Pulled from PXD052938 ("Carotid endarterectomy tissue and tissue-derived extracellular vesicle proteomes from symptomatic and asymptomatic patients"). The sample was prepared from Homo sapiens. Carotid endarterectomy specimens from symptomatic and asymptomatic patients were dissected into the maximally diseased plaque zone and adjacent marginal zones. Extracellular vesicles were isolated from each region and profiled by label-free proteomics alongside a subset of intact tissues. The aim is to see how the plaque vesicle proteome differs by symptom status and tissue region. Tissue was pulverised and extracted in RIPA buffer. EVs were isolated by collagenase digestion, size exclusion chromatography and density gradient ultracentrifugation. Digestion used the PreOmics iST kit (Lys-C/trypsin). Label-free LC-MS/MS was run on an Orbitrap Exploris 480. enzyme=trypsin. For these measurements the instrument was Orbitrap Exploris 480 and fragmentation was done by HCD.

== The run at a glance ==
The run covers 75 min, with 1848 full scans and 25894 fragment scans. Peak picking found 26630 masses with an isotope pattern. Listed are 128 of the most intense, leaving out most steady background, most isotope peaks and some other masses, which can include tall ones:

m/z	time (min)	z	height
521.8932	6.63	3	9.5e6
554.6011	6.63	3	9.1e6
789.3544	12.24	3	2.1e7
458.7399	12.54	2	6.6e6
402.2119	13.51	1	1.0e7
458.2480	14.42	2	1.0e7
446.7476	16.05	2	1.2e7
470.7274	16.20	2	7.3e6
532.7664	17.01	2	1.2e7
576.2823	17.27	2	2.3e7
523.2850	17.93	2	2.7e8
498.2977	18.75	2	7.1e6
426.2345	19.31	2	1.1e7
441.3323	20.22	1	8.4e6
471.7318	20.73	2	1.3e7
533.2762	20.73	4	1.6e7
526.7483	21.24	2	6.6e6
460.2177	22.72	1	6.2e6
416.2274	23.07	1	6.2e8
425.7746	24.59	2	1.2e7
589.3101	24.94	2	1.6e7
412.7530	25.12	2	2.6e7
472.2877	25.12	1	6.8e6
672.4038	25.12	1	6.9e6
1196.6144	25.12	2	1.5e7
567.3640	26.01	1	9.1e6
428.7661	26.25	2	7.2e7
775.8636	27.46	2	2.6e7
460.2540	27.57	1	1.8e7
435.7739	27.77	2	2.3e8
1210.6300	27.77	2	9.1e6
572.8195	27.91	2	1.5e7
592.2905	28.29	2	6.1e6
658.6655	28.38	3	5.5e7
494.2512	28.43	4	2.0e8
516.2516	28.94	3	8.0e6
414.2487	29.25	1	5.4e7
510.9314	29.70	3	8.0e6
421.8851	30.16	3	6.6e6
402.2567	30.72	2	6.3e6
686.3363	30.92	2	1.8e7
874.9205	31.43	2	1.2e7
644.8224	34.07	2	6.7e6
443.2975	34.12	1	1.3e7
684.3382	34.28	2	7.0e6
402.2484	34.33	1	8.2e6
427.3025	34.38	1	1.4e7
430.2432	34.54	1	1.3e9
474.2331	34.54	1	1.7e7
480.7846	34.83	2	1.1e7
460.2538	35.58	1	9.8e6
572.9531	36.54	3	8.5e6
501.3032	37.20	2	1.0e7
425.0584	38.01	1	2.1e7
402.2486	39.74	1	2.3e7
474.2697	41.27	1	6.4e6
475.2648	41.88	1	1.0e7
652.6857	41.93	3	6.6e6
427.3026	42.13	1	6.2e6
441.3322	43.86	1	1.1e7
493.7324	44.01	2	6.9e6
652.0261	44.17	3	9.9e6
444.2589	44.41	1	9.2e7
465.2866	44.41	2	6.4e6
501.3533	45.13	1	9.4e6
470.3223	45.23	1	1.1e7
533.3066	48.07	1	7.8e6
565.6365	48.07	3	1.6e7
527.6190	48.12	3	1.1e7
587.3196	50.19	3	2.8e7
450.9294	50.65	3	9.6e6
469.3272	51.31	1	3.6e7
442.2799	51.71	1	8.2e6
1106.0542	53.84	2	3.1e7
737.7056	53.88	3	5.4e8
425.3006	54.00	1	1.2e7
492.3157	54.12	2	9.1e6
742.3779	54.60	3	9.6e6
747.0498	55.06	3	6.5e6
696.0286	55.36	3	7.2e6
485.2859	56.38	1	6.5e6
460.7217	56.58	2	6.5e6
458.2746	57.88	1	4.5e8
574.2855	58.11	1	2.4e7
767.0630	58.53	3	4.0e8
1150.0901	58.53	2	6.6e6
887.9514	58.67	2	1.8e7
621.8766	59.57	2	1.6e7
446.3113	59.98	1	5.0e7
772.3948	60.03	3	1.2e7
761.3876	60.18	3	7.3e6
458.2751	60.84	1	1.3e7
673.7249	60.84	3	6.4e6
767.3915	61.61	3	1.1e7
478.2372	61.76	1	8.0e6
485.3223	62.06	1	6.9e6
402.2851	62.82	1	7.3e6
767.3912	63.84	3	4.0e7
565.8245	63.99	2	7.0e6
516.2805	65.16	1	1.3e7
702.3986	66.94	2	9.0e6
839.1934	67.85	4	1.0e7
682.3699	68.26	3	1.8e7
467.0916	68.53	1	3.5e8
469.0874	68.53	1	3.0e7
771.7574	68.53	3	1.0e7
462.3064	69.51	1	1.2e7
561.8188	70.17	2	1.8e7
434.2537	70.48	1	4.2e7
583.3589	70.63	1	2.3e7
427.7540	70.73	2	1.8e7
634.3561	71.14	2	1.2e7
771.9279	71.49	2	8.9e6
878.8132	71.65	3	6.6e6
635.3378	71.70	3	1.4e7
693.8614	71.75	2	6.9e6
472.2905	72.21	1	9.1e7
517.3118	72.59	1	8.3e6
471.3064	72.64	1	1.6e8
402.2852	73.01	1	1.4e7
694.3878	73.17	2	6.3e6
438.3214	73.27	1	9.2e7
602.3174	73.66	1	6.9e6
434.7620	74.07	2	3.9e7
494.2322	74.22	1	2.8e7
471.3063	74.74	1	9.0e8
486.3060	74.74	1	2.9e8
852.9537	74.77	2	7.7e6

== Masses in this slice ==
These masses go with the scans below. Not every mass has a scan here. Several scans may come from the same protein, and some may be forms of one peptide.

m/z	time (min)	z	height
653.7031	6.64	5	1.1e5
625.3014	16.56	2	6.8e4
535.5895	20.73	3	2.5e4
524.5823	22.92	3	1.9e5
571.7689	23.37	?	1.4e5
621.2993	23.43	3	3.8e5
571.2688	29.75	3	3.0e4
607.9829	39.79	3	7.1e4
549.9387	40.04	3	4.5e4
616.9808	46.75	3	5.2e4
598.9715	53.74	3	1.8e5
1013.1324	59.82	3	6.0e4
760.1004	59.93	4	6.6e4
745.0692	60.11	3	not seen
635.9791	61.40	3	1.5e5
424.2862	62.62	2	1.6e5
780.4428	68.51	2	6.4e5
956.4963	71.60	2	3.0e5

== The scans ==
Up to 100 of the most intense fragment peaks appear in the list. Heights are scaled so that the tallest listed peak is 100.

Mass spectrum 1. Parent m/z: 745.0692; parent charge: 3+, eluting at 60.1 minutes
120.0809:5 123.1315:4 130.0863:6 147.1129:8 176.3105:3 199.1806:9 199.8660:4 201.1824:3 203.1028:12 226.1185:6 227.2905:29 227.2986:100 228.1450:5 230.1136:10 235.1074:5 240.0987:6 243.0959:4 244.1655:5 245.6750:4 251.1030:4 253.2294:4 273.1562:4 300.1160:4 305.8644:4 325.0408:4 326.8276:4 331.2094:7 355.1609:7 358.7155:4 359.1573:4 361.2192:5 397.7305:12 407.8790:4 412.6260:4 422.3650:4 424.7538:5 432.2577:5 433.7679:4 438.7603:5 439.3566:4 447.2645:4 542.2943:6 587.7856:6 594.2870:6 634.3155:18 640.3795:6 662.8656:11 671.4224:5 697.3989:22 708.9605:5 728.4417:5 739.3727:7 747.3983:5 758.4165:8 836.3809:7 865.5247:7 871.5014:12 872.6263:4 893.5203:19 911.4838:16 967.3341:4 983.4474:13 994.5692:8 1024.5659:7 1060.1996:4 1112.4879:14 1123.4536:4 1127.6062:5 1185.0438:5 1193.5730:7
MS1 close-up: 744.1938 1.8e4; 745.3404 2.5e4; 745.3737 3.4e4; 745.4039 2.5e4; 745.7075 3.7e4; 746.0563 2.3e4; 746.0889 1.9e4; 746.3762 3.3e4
Hits: not identified

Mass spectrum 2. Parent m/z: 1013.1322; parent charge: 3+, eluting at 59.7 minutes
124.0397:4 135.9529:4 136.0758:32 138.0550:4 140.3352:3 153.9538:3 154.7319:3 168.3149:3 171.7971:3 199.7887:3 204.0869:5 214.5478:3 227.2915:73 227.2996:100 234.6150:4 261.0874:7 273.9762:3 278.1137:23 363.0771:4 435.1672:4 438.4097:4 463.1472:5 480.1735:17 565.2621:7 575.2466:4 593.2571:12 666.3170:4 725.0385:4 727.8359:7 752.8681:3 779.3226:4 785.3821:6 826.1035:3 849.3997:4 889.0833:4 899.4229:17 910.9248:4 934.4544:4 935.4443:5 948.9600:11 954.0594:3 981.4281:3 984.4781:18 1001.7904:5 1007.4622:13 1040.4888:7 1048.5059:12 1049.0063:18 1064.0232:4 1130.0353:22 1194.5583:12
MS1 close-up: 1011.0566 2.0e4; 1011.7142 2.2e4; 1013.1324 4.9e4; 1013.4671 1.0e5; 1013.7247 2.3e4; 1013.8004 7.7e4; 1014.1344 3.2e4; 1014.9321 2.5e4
Hits:
#1 YNSDLGEYQAVTELGRPDAEYW[Trp->Kynurenin]NSQK [speculative]
Source protein: HLA class II histocompatibility antigen, DR beta 4 chain (HLA-DRB4, P13762), if the peptide is right
Labelled peaks: 136.0758 Y immonium; 278.1137 b2; 1130.0353 y19++; 984.4781 y17++; 1049.0063 y18++ iso1; 899.4229 y15++; 480.1735 b4; 1007.4622 precursor-NH3+++; 1048.5059 y18++; 1194.5583 y20++; 593.2571 b5; 948.9600 y16++; 261.0874 b2-NH3; 565.2621 a5; 727.8359 y12++; 1040.4888 b19++; 463.1472 b4-NH3; 779.3226 b7; 575.2466 b5-H2O; 666.3170 y5

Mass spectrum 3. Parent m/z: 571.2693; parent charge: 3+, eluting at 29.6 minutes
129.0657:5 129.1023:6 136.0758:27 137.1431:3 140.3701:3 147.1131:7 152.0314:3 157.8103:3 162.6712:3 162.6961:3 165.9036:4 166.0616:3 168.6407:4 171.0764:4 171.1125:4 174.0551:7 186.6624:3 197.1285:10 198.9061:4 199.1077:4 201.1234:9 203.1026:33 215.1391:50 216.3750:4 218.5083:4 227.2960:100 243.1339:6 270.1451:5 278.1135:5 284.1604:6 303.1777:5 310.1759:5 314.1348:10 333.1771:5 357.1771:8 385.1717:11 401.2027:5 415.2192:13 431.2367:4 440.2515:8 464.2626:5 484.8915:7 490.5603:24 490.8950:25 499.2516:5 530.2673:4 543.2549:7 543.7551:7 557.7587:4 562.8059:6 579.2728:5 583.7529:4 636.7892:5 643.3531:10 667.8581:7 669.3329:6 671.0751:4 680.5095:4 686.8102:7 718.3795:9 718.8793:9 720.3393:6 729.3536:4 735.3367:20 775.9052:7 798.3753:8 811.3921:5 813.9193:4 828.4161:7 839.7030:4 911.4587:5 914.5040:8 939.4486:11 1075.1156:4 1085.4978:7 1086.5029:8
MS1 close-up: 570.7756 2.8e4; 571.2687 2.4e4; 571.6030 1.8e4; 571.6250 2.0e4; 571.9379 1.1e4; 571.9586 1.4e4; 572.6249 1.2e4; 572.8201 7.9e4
Hits:
#1 EIPTDAPW[Trp->Kynurenin]EAQHADK [fair]
Source protein: Amine oxidase [flavin-containing] A (MAOA, P21397), if the peptide is right
Labelled peaks: 215.1391 a2; 490.8950 y13+++ iso1; 490.5603 y13+++; 735.3367 y13++; 1086.5029 y9 iso1; 798.3753 y7; 543.7551 y9++ iso1; 686.8102 y12++; 147.1131 y1; 1085.4978 y9; 543.2549 y9++; 243.1339 b2; 129.1023 y1-H2O; 669.3329 y6; 333.1771 y3

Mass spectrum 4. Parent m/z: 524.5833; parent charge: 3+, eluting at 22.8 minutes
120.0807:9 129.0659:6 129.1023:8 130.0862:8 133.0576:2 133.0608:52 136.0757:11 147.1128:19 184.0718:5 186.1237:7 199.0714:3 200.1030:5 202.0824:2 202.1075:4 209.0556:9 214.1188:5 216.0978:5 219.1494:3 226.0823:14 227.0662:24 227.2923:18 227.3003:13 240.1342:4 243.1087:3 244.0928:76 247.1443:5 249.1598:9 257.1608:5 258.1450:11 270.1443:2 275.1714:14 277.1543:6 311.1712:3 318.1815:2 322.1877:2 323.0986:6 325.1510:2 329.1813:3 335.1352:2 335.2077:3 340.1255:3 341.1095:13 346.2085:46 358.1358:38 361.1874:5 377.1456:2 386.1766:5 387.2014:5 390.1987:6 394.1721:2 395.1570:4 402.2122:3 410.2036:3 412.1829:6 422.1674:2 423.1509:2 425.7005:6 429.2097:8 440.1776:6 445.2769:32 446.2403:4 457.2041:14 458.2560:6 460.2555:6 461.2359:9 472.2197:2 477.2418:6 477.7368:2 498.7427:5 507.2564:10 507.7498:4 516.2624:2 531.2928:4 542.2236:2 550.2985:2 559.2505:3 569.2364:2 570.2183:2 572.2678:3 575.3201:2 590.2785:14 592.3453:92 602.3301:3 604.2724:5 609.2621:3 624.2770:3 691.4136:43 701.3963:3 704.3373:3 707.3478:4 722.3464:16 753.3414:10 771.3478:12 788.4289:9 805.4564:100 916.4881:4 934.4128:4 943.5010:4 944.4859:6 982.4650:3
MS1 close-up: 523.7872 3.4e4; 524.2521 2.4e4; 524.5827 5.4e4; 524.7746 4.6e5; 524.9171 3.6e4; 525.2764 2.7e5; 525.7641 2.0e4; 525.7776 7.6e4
Hits:
#1 LAHLDDGPYEAGGEK [good]
Source protein: Integrin alpha-7 (ITGA7, Q13683)
Labelled peaks: 147.1128 y1; 722.3464 b7; 590.2785 y6; 136.0757 Y immonium; 258.1450 y2-H2O; 753.3414 y7; 461.2359 y5; 129.1023 y1-H2O; 130.0862 y1-NH3; 425.7005 y8++; 390.1987 y4; 410.2036 b8++; 982.4650 b9; 572.2678 y6-H2O; 704.3373 b7-H2O; 550.2985 b5; 569.2364 y11++; 322.1877 b3

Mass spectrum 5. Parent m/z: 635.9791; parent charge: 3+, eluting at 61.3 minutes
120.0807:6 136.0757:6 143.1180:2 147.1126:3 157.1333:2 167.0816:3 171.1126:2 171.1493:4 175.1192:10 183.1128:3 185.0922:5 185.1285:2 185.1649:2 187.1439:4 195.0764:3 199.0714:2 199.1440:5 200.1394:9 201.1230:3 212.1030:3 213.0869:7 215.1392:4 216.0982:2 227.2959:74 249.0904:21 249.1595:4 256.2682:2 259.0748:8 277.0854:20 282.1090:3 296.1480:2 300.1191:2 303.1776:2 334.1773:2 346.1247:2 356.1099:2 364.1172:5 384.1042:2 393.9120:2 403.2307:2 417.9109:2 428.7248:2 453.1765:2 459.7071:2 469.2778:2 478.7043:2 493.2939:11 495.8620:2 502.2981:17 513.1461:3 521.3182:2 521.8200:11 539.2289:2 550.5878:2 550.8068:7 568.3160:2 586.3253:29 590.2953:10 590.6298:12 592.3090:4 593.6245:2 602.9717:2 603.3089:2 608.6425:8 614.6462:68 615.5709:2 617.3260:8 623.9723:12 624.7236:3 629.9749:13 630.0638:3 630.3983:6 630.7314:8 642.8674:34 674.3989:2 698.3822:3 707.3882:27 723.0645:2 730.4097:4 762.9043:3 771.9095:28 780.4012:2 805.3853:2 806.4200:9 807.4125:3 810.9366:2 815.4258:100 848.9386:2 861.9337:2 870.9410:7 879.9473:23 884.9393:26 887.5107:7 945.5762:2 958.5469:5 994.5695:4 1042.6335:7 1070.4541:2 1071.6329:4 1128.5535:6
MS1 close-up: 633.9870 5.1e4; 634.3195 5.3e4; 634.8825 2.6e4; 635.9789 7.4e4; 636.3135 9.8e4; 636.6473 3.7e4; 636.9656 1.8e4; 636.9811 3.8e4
Hits:
#1 M[Oxidation]ESEELADRVLDVVER [firm]
Source protein: Ectonucleoside triphosphate diphosphohydrolase 1 (ENTPD1, P49961)
Labelled peaks: 815.4258 y14++; 614.6462 precursor-CH4SO+++; 642.8674 y11++; 586.3253 y10++; 771.9095 y13++; 707.3882 y12++; 879.9473 y15++; 249.0904 a2; 277.0854 b2; 502.2981 y4; 629.9749 precursor-H2O+++; 493.2939 y8++; 175.1192 y1; 806.4200 y14-H2O++; 617.3260 y5; 259.0748 b2-H2O; 213.0869 b2-CH4SO; 550.8068 y9++; 870.9410 y15-H2O++; 199.1440 VV internal; 364.1172 b3; 730.4097 y6; 171.1493 VV-CO internal; 762.9043 y13-H2O++; 698.3822 y12-H2O++; 539.2289 b9++; 185.1285 LA internal; 403.2307 y3; 157.1333 LA-CO internal; 346.1247 ESE internal; 300.1191 b3-CH4SO

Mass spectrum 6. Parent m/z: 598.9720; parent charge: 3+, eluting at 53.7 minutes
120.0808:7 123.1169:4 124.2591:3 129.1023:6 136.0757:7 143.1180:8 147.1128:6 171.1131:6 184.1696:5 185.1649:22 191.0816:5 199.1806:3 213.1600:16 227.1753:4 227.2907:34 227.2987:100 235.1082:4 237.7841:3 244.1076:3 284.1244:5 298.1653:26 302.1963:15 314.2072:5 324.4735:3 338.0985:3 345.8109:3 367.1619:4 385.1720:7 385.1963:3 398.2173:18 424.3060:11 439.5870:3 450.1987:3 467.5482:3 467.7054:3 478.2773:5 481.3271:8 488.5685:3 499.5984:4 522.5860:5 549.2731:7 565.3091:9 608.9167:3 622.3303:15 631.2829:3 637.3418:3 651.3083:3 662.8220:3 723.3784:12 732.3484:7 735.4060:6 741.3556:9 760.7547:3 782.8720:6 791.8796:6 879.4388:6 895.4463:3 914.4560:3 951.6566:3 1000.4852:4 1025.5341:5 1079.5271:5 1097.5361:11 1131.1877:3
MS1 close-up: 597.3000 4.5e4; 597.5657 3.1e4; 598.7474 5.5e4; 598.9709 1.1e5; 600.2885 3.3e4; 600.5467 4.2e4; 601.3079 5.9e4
Hits:
#1 LVTPGETPSW[Trp->Kynurenin]TGSGFVR [good]
Source protein: Laminin subunit beta-2 (LAMB2, P55268)
Labelled peaks: 185.1649 a2; 213.1600 b2; 622.3303 y6; 723.3784 y7; 1097.5361 y10; 565.3091 y5; 741.3556 y14++; 732.3484 y14-H2O++; 120.0808 F immonium; 549.2731 y10++; 385.1720 TPGE internal; 791.8796 y15++; 782.8720 y15-H2O++; 478.2773 y4; 284.1244 PGE internal; 1079.5271 y10-H2O; 314.2072 b3; 1000.4852 y9; 895.4463 y8-H2O

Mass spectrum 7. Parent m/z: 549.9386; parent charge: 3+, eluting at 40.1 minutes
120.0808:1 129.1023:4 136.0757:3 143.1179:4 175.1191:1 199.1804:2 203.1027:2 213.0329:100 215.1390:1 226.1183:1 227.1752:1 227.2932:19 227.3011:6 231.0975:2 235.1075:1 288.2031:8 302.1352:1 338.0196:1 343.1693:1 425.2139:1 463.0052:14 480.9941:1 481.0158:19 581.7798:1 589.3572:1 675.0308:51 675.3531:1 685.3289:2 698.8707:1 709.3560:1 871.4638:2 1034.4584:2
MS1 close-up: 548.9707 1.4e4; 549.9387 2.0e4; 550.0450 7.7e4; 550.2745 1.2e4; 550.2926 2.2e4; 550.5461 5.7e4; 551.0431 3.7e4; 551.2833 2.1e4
Hits:
#1 TEAAIKN[Deamidated]FSPYYSR [good]
Source protein: Protein Niban 1 (NIBAN1, Q9BZQ8)
Labelled peaks: 136.0757 Y immonium; 203.1027 a2; 1034.4584 y8; 685.3289 y5; 231.0975 b2; 175.1191 y1; 709.3560 y12++; 302.1352 b3; 343.1693 y5++; 425.2139 y3; 581.7798 y9++; 120.0808 F immonium

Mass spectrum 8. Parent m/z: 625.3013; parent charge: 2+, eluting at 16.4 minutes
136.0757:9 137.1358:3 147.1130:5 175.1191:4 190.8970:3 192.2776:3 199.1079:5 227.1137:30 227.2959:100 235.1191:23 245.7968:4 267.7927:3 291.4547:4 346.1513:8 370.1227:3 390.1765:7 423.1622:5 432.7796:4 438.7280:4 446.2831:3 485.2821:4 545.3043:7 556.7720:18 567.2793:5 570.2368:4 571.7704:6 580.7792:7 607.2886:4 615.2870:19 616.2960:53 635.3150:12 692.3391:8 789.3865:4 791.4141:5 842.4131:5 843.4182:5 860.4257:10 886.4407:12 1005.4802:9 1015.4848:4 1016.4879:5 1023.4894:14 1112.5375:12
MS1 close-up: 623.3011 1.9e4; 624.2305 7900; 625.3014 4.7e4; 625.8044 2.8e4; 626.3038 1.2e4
Hits:
#1 HPEATVPQYHA [firm]
Source protein: Integrin alpha-7 (ITGA7, Q13683)
Labelled peaks: 616.2960 precursor-H2O++; 227.1137 y2; 235.1191 b2; 615.2870 y5; 556.7720 y10++; 1023.4894 b9; 886.4407 y8; 635.3150 b6; 1112.5375 y10; 860.4257 b8; 1005.4802 b9-H2O; 136.0757 Y immonium; 346.1513 b3-H2O; 390.1765 y3; 580.7792 b10++; 571.7704 b10-H2O++; 843.4182 b8-H2O iso1; 842.4131 b8-H2O; 1016.4879 y9 iso1; 1015.4848 y9

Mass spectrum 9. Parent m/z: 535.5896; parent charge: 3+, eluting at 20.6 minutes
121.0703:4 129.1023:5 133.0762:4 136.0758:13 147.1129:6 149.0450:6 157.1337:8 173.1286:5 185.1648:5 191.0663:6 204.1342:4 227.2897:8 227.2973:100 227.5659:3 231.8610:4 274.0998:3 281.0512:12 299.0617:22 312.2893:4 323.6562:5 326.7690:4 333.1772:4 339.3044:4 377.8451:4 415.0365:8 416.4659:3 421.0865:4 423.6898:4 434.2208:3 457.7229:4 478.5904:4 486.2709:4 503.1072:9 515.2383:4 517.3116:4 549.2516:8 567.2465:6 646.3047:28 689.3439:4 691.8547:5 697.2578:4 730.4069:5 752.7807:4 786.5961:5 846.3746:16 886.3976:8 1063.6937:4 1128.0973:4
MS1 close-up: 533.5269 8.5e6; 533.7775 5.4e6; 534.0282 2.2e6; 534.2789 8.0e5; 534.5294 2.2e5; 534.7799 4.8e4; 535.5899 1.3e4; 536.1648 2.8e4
Hits:
#1 ERYGPNELPSEEGK [good]
Source protein: Sarcoplasmic/endoplasmic reticulum calcium ATPase 3 (ATP2A3, Q93084)
Labelled peaks: 646.3047 y6; 846.3746 b7; 136.0758 Y immonium; 549.2516 y5; 147.1129 y1; 323.6562 y6++; 129.1023 y1-H2O; 423.6898 b7++; 333.1772 y3; 204.1342 y2

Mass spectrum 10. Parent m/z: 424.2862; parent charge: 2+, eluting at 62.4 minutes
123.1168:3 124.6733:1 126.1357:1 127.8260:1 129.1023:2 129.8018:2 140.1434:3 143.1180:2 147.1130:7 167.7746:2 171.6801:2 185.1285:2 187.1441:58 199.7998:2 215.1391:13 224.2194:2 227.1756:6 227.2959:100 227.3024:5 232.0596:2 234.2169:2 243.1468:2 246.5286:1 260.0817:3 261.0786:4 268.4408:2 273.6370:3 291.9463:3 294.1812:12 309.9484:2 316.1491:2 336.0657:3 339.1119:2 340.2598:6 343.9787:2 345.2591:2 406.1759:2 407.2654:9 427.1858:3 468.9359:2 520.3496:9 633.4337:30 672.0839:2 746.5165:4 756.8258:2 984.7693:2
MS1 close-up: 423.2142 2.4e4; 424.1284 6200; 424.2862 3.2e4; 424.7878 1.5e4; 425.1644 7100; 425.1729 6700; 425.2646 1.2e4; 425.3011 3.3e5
Hits:
#1 TLLILFK [firm]
Source protein: Rho GTPase-activating protein 1 (ARHGAP1, Q07960) (or a close relative)
Labelled peaks: 187.1441 a2; 633.4337 y5; 215.1391 b2; 294.1812 y2; 407.2654 y3; 520.3496 y4; 147.1130 y1; 227.1756 LL internal; 340.2598 LLI internal; 746.5165 y6; 129.1023 y1-H2O

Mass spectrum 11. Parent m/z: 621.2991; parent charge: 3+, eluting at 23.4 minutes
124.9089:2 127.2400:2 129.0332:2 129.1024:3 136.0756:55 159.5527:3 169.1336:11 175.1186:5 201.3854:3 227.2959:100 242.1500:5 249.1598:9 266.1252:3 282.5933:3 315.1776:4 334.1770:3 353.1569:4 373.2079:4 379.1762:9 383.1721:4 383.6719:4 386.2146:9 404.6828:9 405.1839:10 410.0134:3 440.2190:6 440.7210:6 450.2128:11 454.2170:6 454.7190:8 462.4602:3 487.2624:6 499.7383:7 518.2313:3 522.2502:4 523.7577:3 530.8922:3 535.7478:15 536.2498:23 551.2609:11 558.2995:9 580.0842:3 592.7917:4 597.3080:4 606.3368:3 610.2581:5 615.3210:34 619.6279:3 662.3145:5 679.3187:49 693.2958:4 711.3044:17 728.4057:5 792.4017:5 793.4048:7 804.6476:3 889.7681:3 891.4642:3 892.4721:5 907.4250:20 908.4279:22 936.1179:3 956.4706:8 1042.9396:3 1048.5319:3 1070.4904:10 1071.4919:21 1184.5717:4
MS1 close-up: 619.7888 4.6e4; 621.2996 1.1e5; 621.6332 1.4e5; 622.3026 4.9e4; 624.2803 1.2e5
Hits:
#1 SQHQETPVYLGATAGM[Oxidation]R [firm]
Source protein: Ectonucleoside triphosphate diphosphohydrolase 1 (ENTPD1, P49961)
Labelled peaks: 136.0756 Y immonium; 679.3187 y7; 615.3210 y7-CH4SO; 908.4279 b8 iso1; 907.4250 b8; 711.3044 b6; 535.7478 b9++; 551.2609 y5; 450.2128 y4; 1070.4904 b9; 379.1762 y3; 558.2995 y6-CH4SO; 404.6828 b7++; 386.2146 y4-CH4SO; 454.2170 b8++; 487.2624 y5-CH4SO; 728.4057 y8-CH4SO; 610.2581 b5; 792.4017 y8; 175.1186 y1; 242.1500 LGA internal; 315.1776 y3-CH4SO; 693.2958 b6-H2O; 353.1569 b3; 891.4642 y9-CH4SO; 334.1770 YLG internal

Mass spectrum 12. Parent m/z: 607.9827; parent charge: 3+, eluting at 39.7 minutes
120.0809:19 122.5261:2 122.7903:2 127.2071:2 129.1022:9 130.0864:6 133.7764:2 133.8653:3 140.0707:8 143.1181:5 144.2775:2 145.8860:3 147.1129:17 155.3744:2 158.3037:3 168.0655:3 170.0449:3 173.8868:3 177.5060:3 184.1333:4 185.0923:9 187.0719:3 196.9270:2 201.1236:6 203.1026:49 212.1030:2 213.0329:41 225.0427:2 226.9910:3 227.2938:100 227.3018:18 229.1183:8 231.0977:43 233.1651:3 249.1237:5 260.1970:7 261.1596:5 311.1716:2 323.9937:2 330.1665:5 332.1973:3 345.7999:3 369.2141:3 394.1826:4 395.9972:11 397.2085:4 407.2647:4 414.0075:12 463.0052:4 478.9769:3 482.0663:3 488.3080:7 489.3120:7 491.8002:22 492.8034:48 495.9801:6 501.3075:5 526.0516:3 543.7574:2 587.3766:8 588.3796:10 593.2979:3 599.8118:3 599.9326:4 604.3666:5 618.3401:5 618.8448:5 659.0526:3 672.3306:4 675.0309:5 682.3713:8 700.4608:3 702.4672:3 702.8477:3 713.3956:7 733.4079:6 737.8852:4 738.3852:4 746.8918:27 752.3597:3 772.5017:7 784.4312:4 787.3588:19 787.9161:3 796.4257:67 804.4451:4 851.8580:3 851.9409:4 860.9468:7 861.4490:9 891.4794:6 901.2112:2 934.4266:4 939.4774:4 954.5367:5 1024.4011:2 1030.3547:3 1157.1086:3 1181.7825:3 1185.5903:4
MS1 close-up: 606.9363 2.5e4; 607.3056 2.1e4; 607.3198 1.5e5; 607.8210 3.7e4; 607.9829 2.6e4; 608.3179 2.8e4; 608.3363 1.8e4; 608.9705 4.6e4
Hits:
#1 TEVEQQRDLTSQFLK [firm]
Source protein: Protein Niban 1 (NIBAN1, Q9BZQ8)
Labelled peaks: 796.4257 y13++; 203.1026 a2; 231.0977 b2; 746.8918 y12++; 120.0809 F immonium; 147.1129 y1; 861.4490 y14++ iso1; 129.1022 y1-H2O; 682.3713 y11++; 260.1970 y2; 860.9468 y14++; 130.0864 y1-NH3; 330.1665 b3; 618.8448 y10++ iso1; 618.3401 y10++; 738.3852 y12-NH3++; 407.2647 y3; 851.9409 y14-H2O++; 737.8852 y12-H2O++; 787.9161 y13-NH3++

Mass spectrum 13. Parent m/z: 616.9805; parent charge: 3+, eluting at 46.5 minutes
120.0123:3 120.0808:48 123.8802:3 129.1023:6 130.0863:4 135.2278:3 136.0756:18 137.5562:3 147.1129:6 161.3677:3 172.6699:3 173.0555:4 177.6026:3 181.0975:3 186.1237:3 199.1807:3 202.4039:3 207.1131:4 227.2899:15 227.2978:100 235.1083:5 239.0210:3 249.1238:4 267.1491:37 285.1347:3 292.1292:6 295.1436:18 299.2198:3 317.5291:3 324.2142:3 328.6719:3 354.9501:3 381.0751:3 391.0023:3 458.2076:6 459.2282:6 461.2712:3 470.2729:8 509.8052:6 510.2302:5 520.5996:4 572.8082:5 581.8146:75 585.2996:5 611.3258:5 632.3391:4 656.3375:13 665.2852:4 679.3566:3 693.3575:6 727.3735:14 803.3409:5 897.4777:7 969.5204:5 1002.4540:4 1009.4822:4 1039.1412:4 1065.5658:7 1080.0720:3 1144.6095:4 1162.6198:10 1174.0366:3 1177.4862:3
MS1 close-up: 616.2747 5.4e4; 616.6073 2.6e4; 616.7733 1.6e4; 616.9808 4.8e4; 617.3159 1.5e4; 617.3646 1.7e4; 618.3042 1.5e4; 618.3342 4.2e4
Hits:
#1 FFYAGTPPAGLAADSHVK [firm]
Source protein: Endonuclease domain-containing 1 protein (ENDOD1, O94919)
Labelled peaks: 581.8146 y12++; 120.0808 F immonium; 267.1491 a2; 136.0756 Y immonium; 295.1436 b2; 727.3735 y7; 656.3375 y6; 1162.6198 y12; 470.2729 y4; 1065.5658 y11; 897.4777 y9; 292.1292 YAG internal; 129.1023 y1-H2O; 147.1129 y1; 458.2076 b3; 572.8082 y12-H2O++; 585.2996 y5; 235.1083 YA internal; 130.0863 y1-NH3; 207.1131 YA-CO internal; 1009.4822 b10; 632.3391 y13++; 1144.6095 y12-H2O; 328.6719 y6++

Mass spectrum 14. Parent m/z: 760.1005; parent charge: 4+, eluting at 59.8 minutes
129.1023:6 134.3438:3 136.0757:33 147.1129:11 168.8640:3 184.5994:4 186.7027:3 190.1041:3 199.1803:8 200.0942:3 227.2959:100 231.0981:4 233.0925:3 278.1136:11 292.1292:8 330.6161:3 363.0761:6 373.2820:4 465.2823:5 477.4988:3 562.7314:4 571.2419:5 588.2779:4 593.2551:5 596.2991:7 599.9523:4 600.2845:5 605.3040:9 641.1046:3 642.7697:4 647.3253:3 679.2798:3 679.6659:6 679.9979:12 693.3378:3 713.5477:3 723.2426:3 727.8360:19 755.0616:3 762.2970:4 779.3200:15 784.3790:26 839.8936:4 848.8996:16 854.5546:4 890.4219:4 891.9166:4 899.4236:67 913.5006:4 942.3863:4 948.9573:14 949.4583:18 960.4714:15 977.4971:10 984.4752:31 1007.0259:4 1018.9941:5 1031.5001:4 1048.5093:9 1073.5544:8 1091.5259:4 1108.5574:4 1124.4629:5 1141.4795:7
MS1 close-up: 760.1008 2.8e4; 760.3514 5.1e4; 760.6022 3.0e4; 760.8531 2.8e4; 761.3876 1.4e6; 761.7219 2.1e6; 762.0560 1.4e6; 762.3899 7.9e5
Hits:
#1 YNSDLGEYQAVTELGRPDAEYW[Trp->Kynurenin]NSQK [speculative]
Source protein: HLA class II histocompatibility antigen, DR beta 4 chain (HLA-DRB4, P13762), if the peptide is right
Labelled peaks: 899.4236 y15++; 136.0757 Y immonium; 984.4752 y17++; 784.3790 y13++; 727.8360 y12++; 949.4583 y16++ iso1; 848.8996 y14++; 779.3200 b7; 948.9573 y16++; 278.1136 b2; 147.1129 y1; 1048.5093 y18++; 292.1292 YQ internal; 1141.4795 b10; 129.1023 y1-H2O; 1124.4629 b10-NH3; 593.2551 b5; 600.2845 y15+++ iso1; 231.0981 TE internal; 762.2970 b7-NH3; 942.3863 b8; 839.8936 y14-H2O++; 599.9523 y15+++

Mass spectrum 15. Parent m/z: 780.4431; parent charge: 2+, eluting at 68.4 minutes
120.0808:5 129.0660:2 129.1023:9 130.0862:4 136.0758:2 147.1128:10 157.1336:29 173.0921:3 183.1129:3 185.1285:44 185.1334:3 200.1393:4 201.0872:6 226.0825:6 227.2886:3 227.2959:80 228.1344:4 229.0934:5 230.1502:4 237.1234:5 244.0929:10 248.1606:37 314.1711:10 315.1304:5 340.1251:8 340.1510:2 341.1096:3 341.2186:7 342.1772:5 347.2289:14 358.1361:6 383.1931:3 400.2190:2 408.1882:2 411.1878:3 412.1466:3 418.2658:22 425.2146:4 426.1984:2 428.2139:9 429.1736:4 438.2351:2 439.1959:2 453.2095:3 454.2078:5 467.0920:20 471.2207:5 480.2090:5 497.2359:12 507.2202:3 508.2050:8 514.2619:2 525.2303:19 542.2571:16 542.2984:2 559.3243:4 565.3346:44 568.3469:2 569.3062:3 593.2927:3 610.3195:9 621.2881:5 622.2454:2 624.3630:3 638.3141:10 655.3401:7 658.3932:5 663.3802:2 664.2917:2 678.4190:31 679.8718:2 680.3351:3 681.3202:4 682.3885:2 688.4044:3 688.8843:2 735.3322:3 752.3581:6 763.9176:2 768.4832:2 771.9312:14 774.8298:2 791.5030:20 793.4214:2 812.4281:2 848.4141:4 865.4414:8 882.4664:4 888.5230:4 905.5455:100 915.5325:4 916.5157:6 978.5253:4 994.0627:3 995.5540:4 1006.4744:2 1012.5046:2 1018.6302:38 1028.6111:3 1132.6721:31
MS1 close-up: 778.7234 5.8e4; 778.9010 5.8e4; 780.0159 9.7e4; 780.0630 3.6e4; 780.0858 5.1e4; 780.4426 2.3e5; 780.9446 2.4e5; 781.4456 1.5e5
Hits:
#1 LAENNINLIFAVTK [firm]
Source protein: Integrin beta-5 (ITGB5, P18084)
Labelled peaks: 905.5455 y8; 565.3346 y5; 185.1285 b2; 1018.6302 y9; 248.1606 y2; 678.4190 y6; 1132.6721 y10; 157.1336 a2; 418.2658 y4; 791.5030 y7; 525.2303 b5-NH3; 542.2571 b5; 347.2289 y3; 771.9312 precursor-NH3++; 314.1711 b3; 147.1128 y1; 244.0929 EN internal; 638.3141 b6-NH3; 129.1023 y1-H2O; 428.2139 b4; 340.1251 ENN-H2O internal; 865.4414 b8-NH3; 655.3401 b6; 341.2186 INL internal; 201.0872 AE internal; 226.0825 EN-H2O internal; 752.3581 b7-NH3; 358.1361 ENN internal; 120.0808 F immonium; 229.0934 NN internal; 315.1304 AEN internal; 342.1772 NNI internal; 471.2207 ENNI internal; 882.4664 b8; 995.5540 b9; 230.1502 y2-H2O; 888.5230 y8-NH3; 228.1344 NI internal; 978.5253 b9-NH3; 429.1736 AENN internal; 130.0862 y1-NH3; 200.1393 NI-CO internal; 173.0921 AE-CO internal; 411.1878 b4-NH3; 514.2619 a5; 400.2190 a4; 679.8718 y12-NH3++

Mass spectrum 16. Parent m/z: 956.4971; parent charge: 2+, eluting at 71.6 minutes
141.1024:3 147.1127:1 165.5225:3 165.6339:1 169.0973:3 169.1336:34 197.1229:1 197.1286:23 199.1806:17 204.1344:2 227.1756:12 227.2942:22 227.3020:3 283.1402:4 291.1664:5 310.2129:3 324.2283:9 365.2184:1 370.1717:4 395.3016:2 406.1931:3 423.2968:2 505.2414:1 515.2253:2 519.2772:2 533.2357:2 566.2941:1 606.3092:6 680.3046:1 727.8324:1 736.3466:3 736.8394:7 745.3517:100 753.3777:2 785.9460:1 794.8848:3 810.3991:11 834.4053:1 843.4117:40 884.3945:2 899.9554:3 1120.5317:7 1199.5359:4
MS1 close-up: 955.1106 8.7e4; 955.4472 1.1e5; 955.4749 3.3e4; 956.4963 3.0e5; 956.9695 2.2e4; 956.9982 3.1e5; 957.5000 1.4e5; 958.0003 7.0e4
Hits:
#1 LIPVPANSYFGFSIDSGK [firm]
Source protein: a variant or close relative of Integrin alpha-7 (ITGA7, Q13683)
Labelled peaks: 745.3517 y14++; 843.4117 y16++; 169.1336 PV-CO internal; 197.1286 PV internal; 199.1806 a2; 227.1756 b2; 810.3991 y8; 324.2283 b3; 1120.5317 y10; 736.8394 y14-NH3++; 606.3092 y6; 291.1664 y3; 283.1402 PAN internal; 370.1717 PANS internal; 406.1931 y4; 169.0973 PA internal; 736.3466 y7-NH3; 899.9554 y17++; 310.2129 IPV internal; 794.8848 y15++; 141.1024 PA-CO internal; 204.1344 y2; 395.3016 a4; 753.3777 y7; 423.2968 b4; 533.2357 PANSY internal; 515.2253 YFGF internal; 519.2772 y5; 365.2184 PVPA internal; 834.4053 y16-H2O++; 680.3046 PANSYF internal; 566.2941 PVPANS internal; 147.1127 y1

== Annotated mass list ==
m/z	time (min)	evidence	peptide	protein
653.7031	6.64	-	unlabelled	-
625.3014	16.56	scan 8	HPEATVPQYHA	ITGA7
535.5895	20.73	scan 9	ERYGPNELPSEEGK	ATP2A3
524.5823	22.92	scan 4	LAHLDDGPYEAGGEK	ITGA7
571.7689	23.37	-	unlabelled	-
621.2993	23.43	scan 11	SQHQETPVYLGATAGM[Oxidation]R	ENTPD1
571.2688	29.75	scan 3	EIPTDAPW[Trp->Kynurenin]EAQHADK (uncertain)	MAOA, if the peptide is right
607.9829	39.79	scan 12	TEVEQQRDLTSQFLK	NIBAN1
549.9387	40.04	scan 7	TEAAIKN[Deamidated]FSPYYSR	NIBAN1
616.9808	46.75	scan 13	FFYAGTPPAGLAADSHVK	ENDOD1
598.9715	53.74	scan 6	LVTPGETPSW[Trp->Kynurenin]TGSGFVR	LAMB2
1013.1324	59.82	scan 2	YNSDLGEYQAVTELGRPDAEYW[Trp->Kynurenin]NSQK (only a guess)	HLA-DRB4, if the peptide is right
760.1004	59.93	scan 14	YNSDLGEYQAVTELGRPDAEYW[Trp->Kynurenin]NSQK (only a guess)	HLA-DRB4, if the peptide is right
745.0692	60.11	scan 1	unlabelled	-
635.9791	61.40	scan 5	M[Oxidation]ESEELADRVLDVVER	ENTPD1
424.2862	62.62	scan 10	TLLILFK	ARHGAP1 (or a close relative)
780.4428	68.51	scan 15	LAENNINLIFAVTK	ITGB5
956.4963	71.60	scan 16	LIPVPANSYFGFSIDSGK	a variant or close relative of ITGA7

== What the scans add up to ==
- Scans 4, 8 and 16: 3 peptides of Integrin alpha-7 (ITGA7, Q13683) or of its close relatives.
- Scans 5 and 11: 2 peptides of Ectonucleoside triphosphate diphosphohydrolase 1 (ENTPD1, P49961). These scans cover residues 119-135 and 139-154 of its 510 residues.
- Scans 7 and 12: 2 peptides of Protein Niban 1 (NIBAN1, Q9BZQ8). These scans cover residues 21-34 and 46-60 of its 928 residues.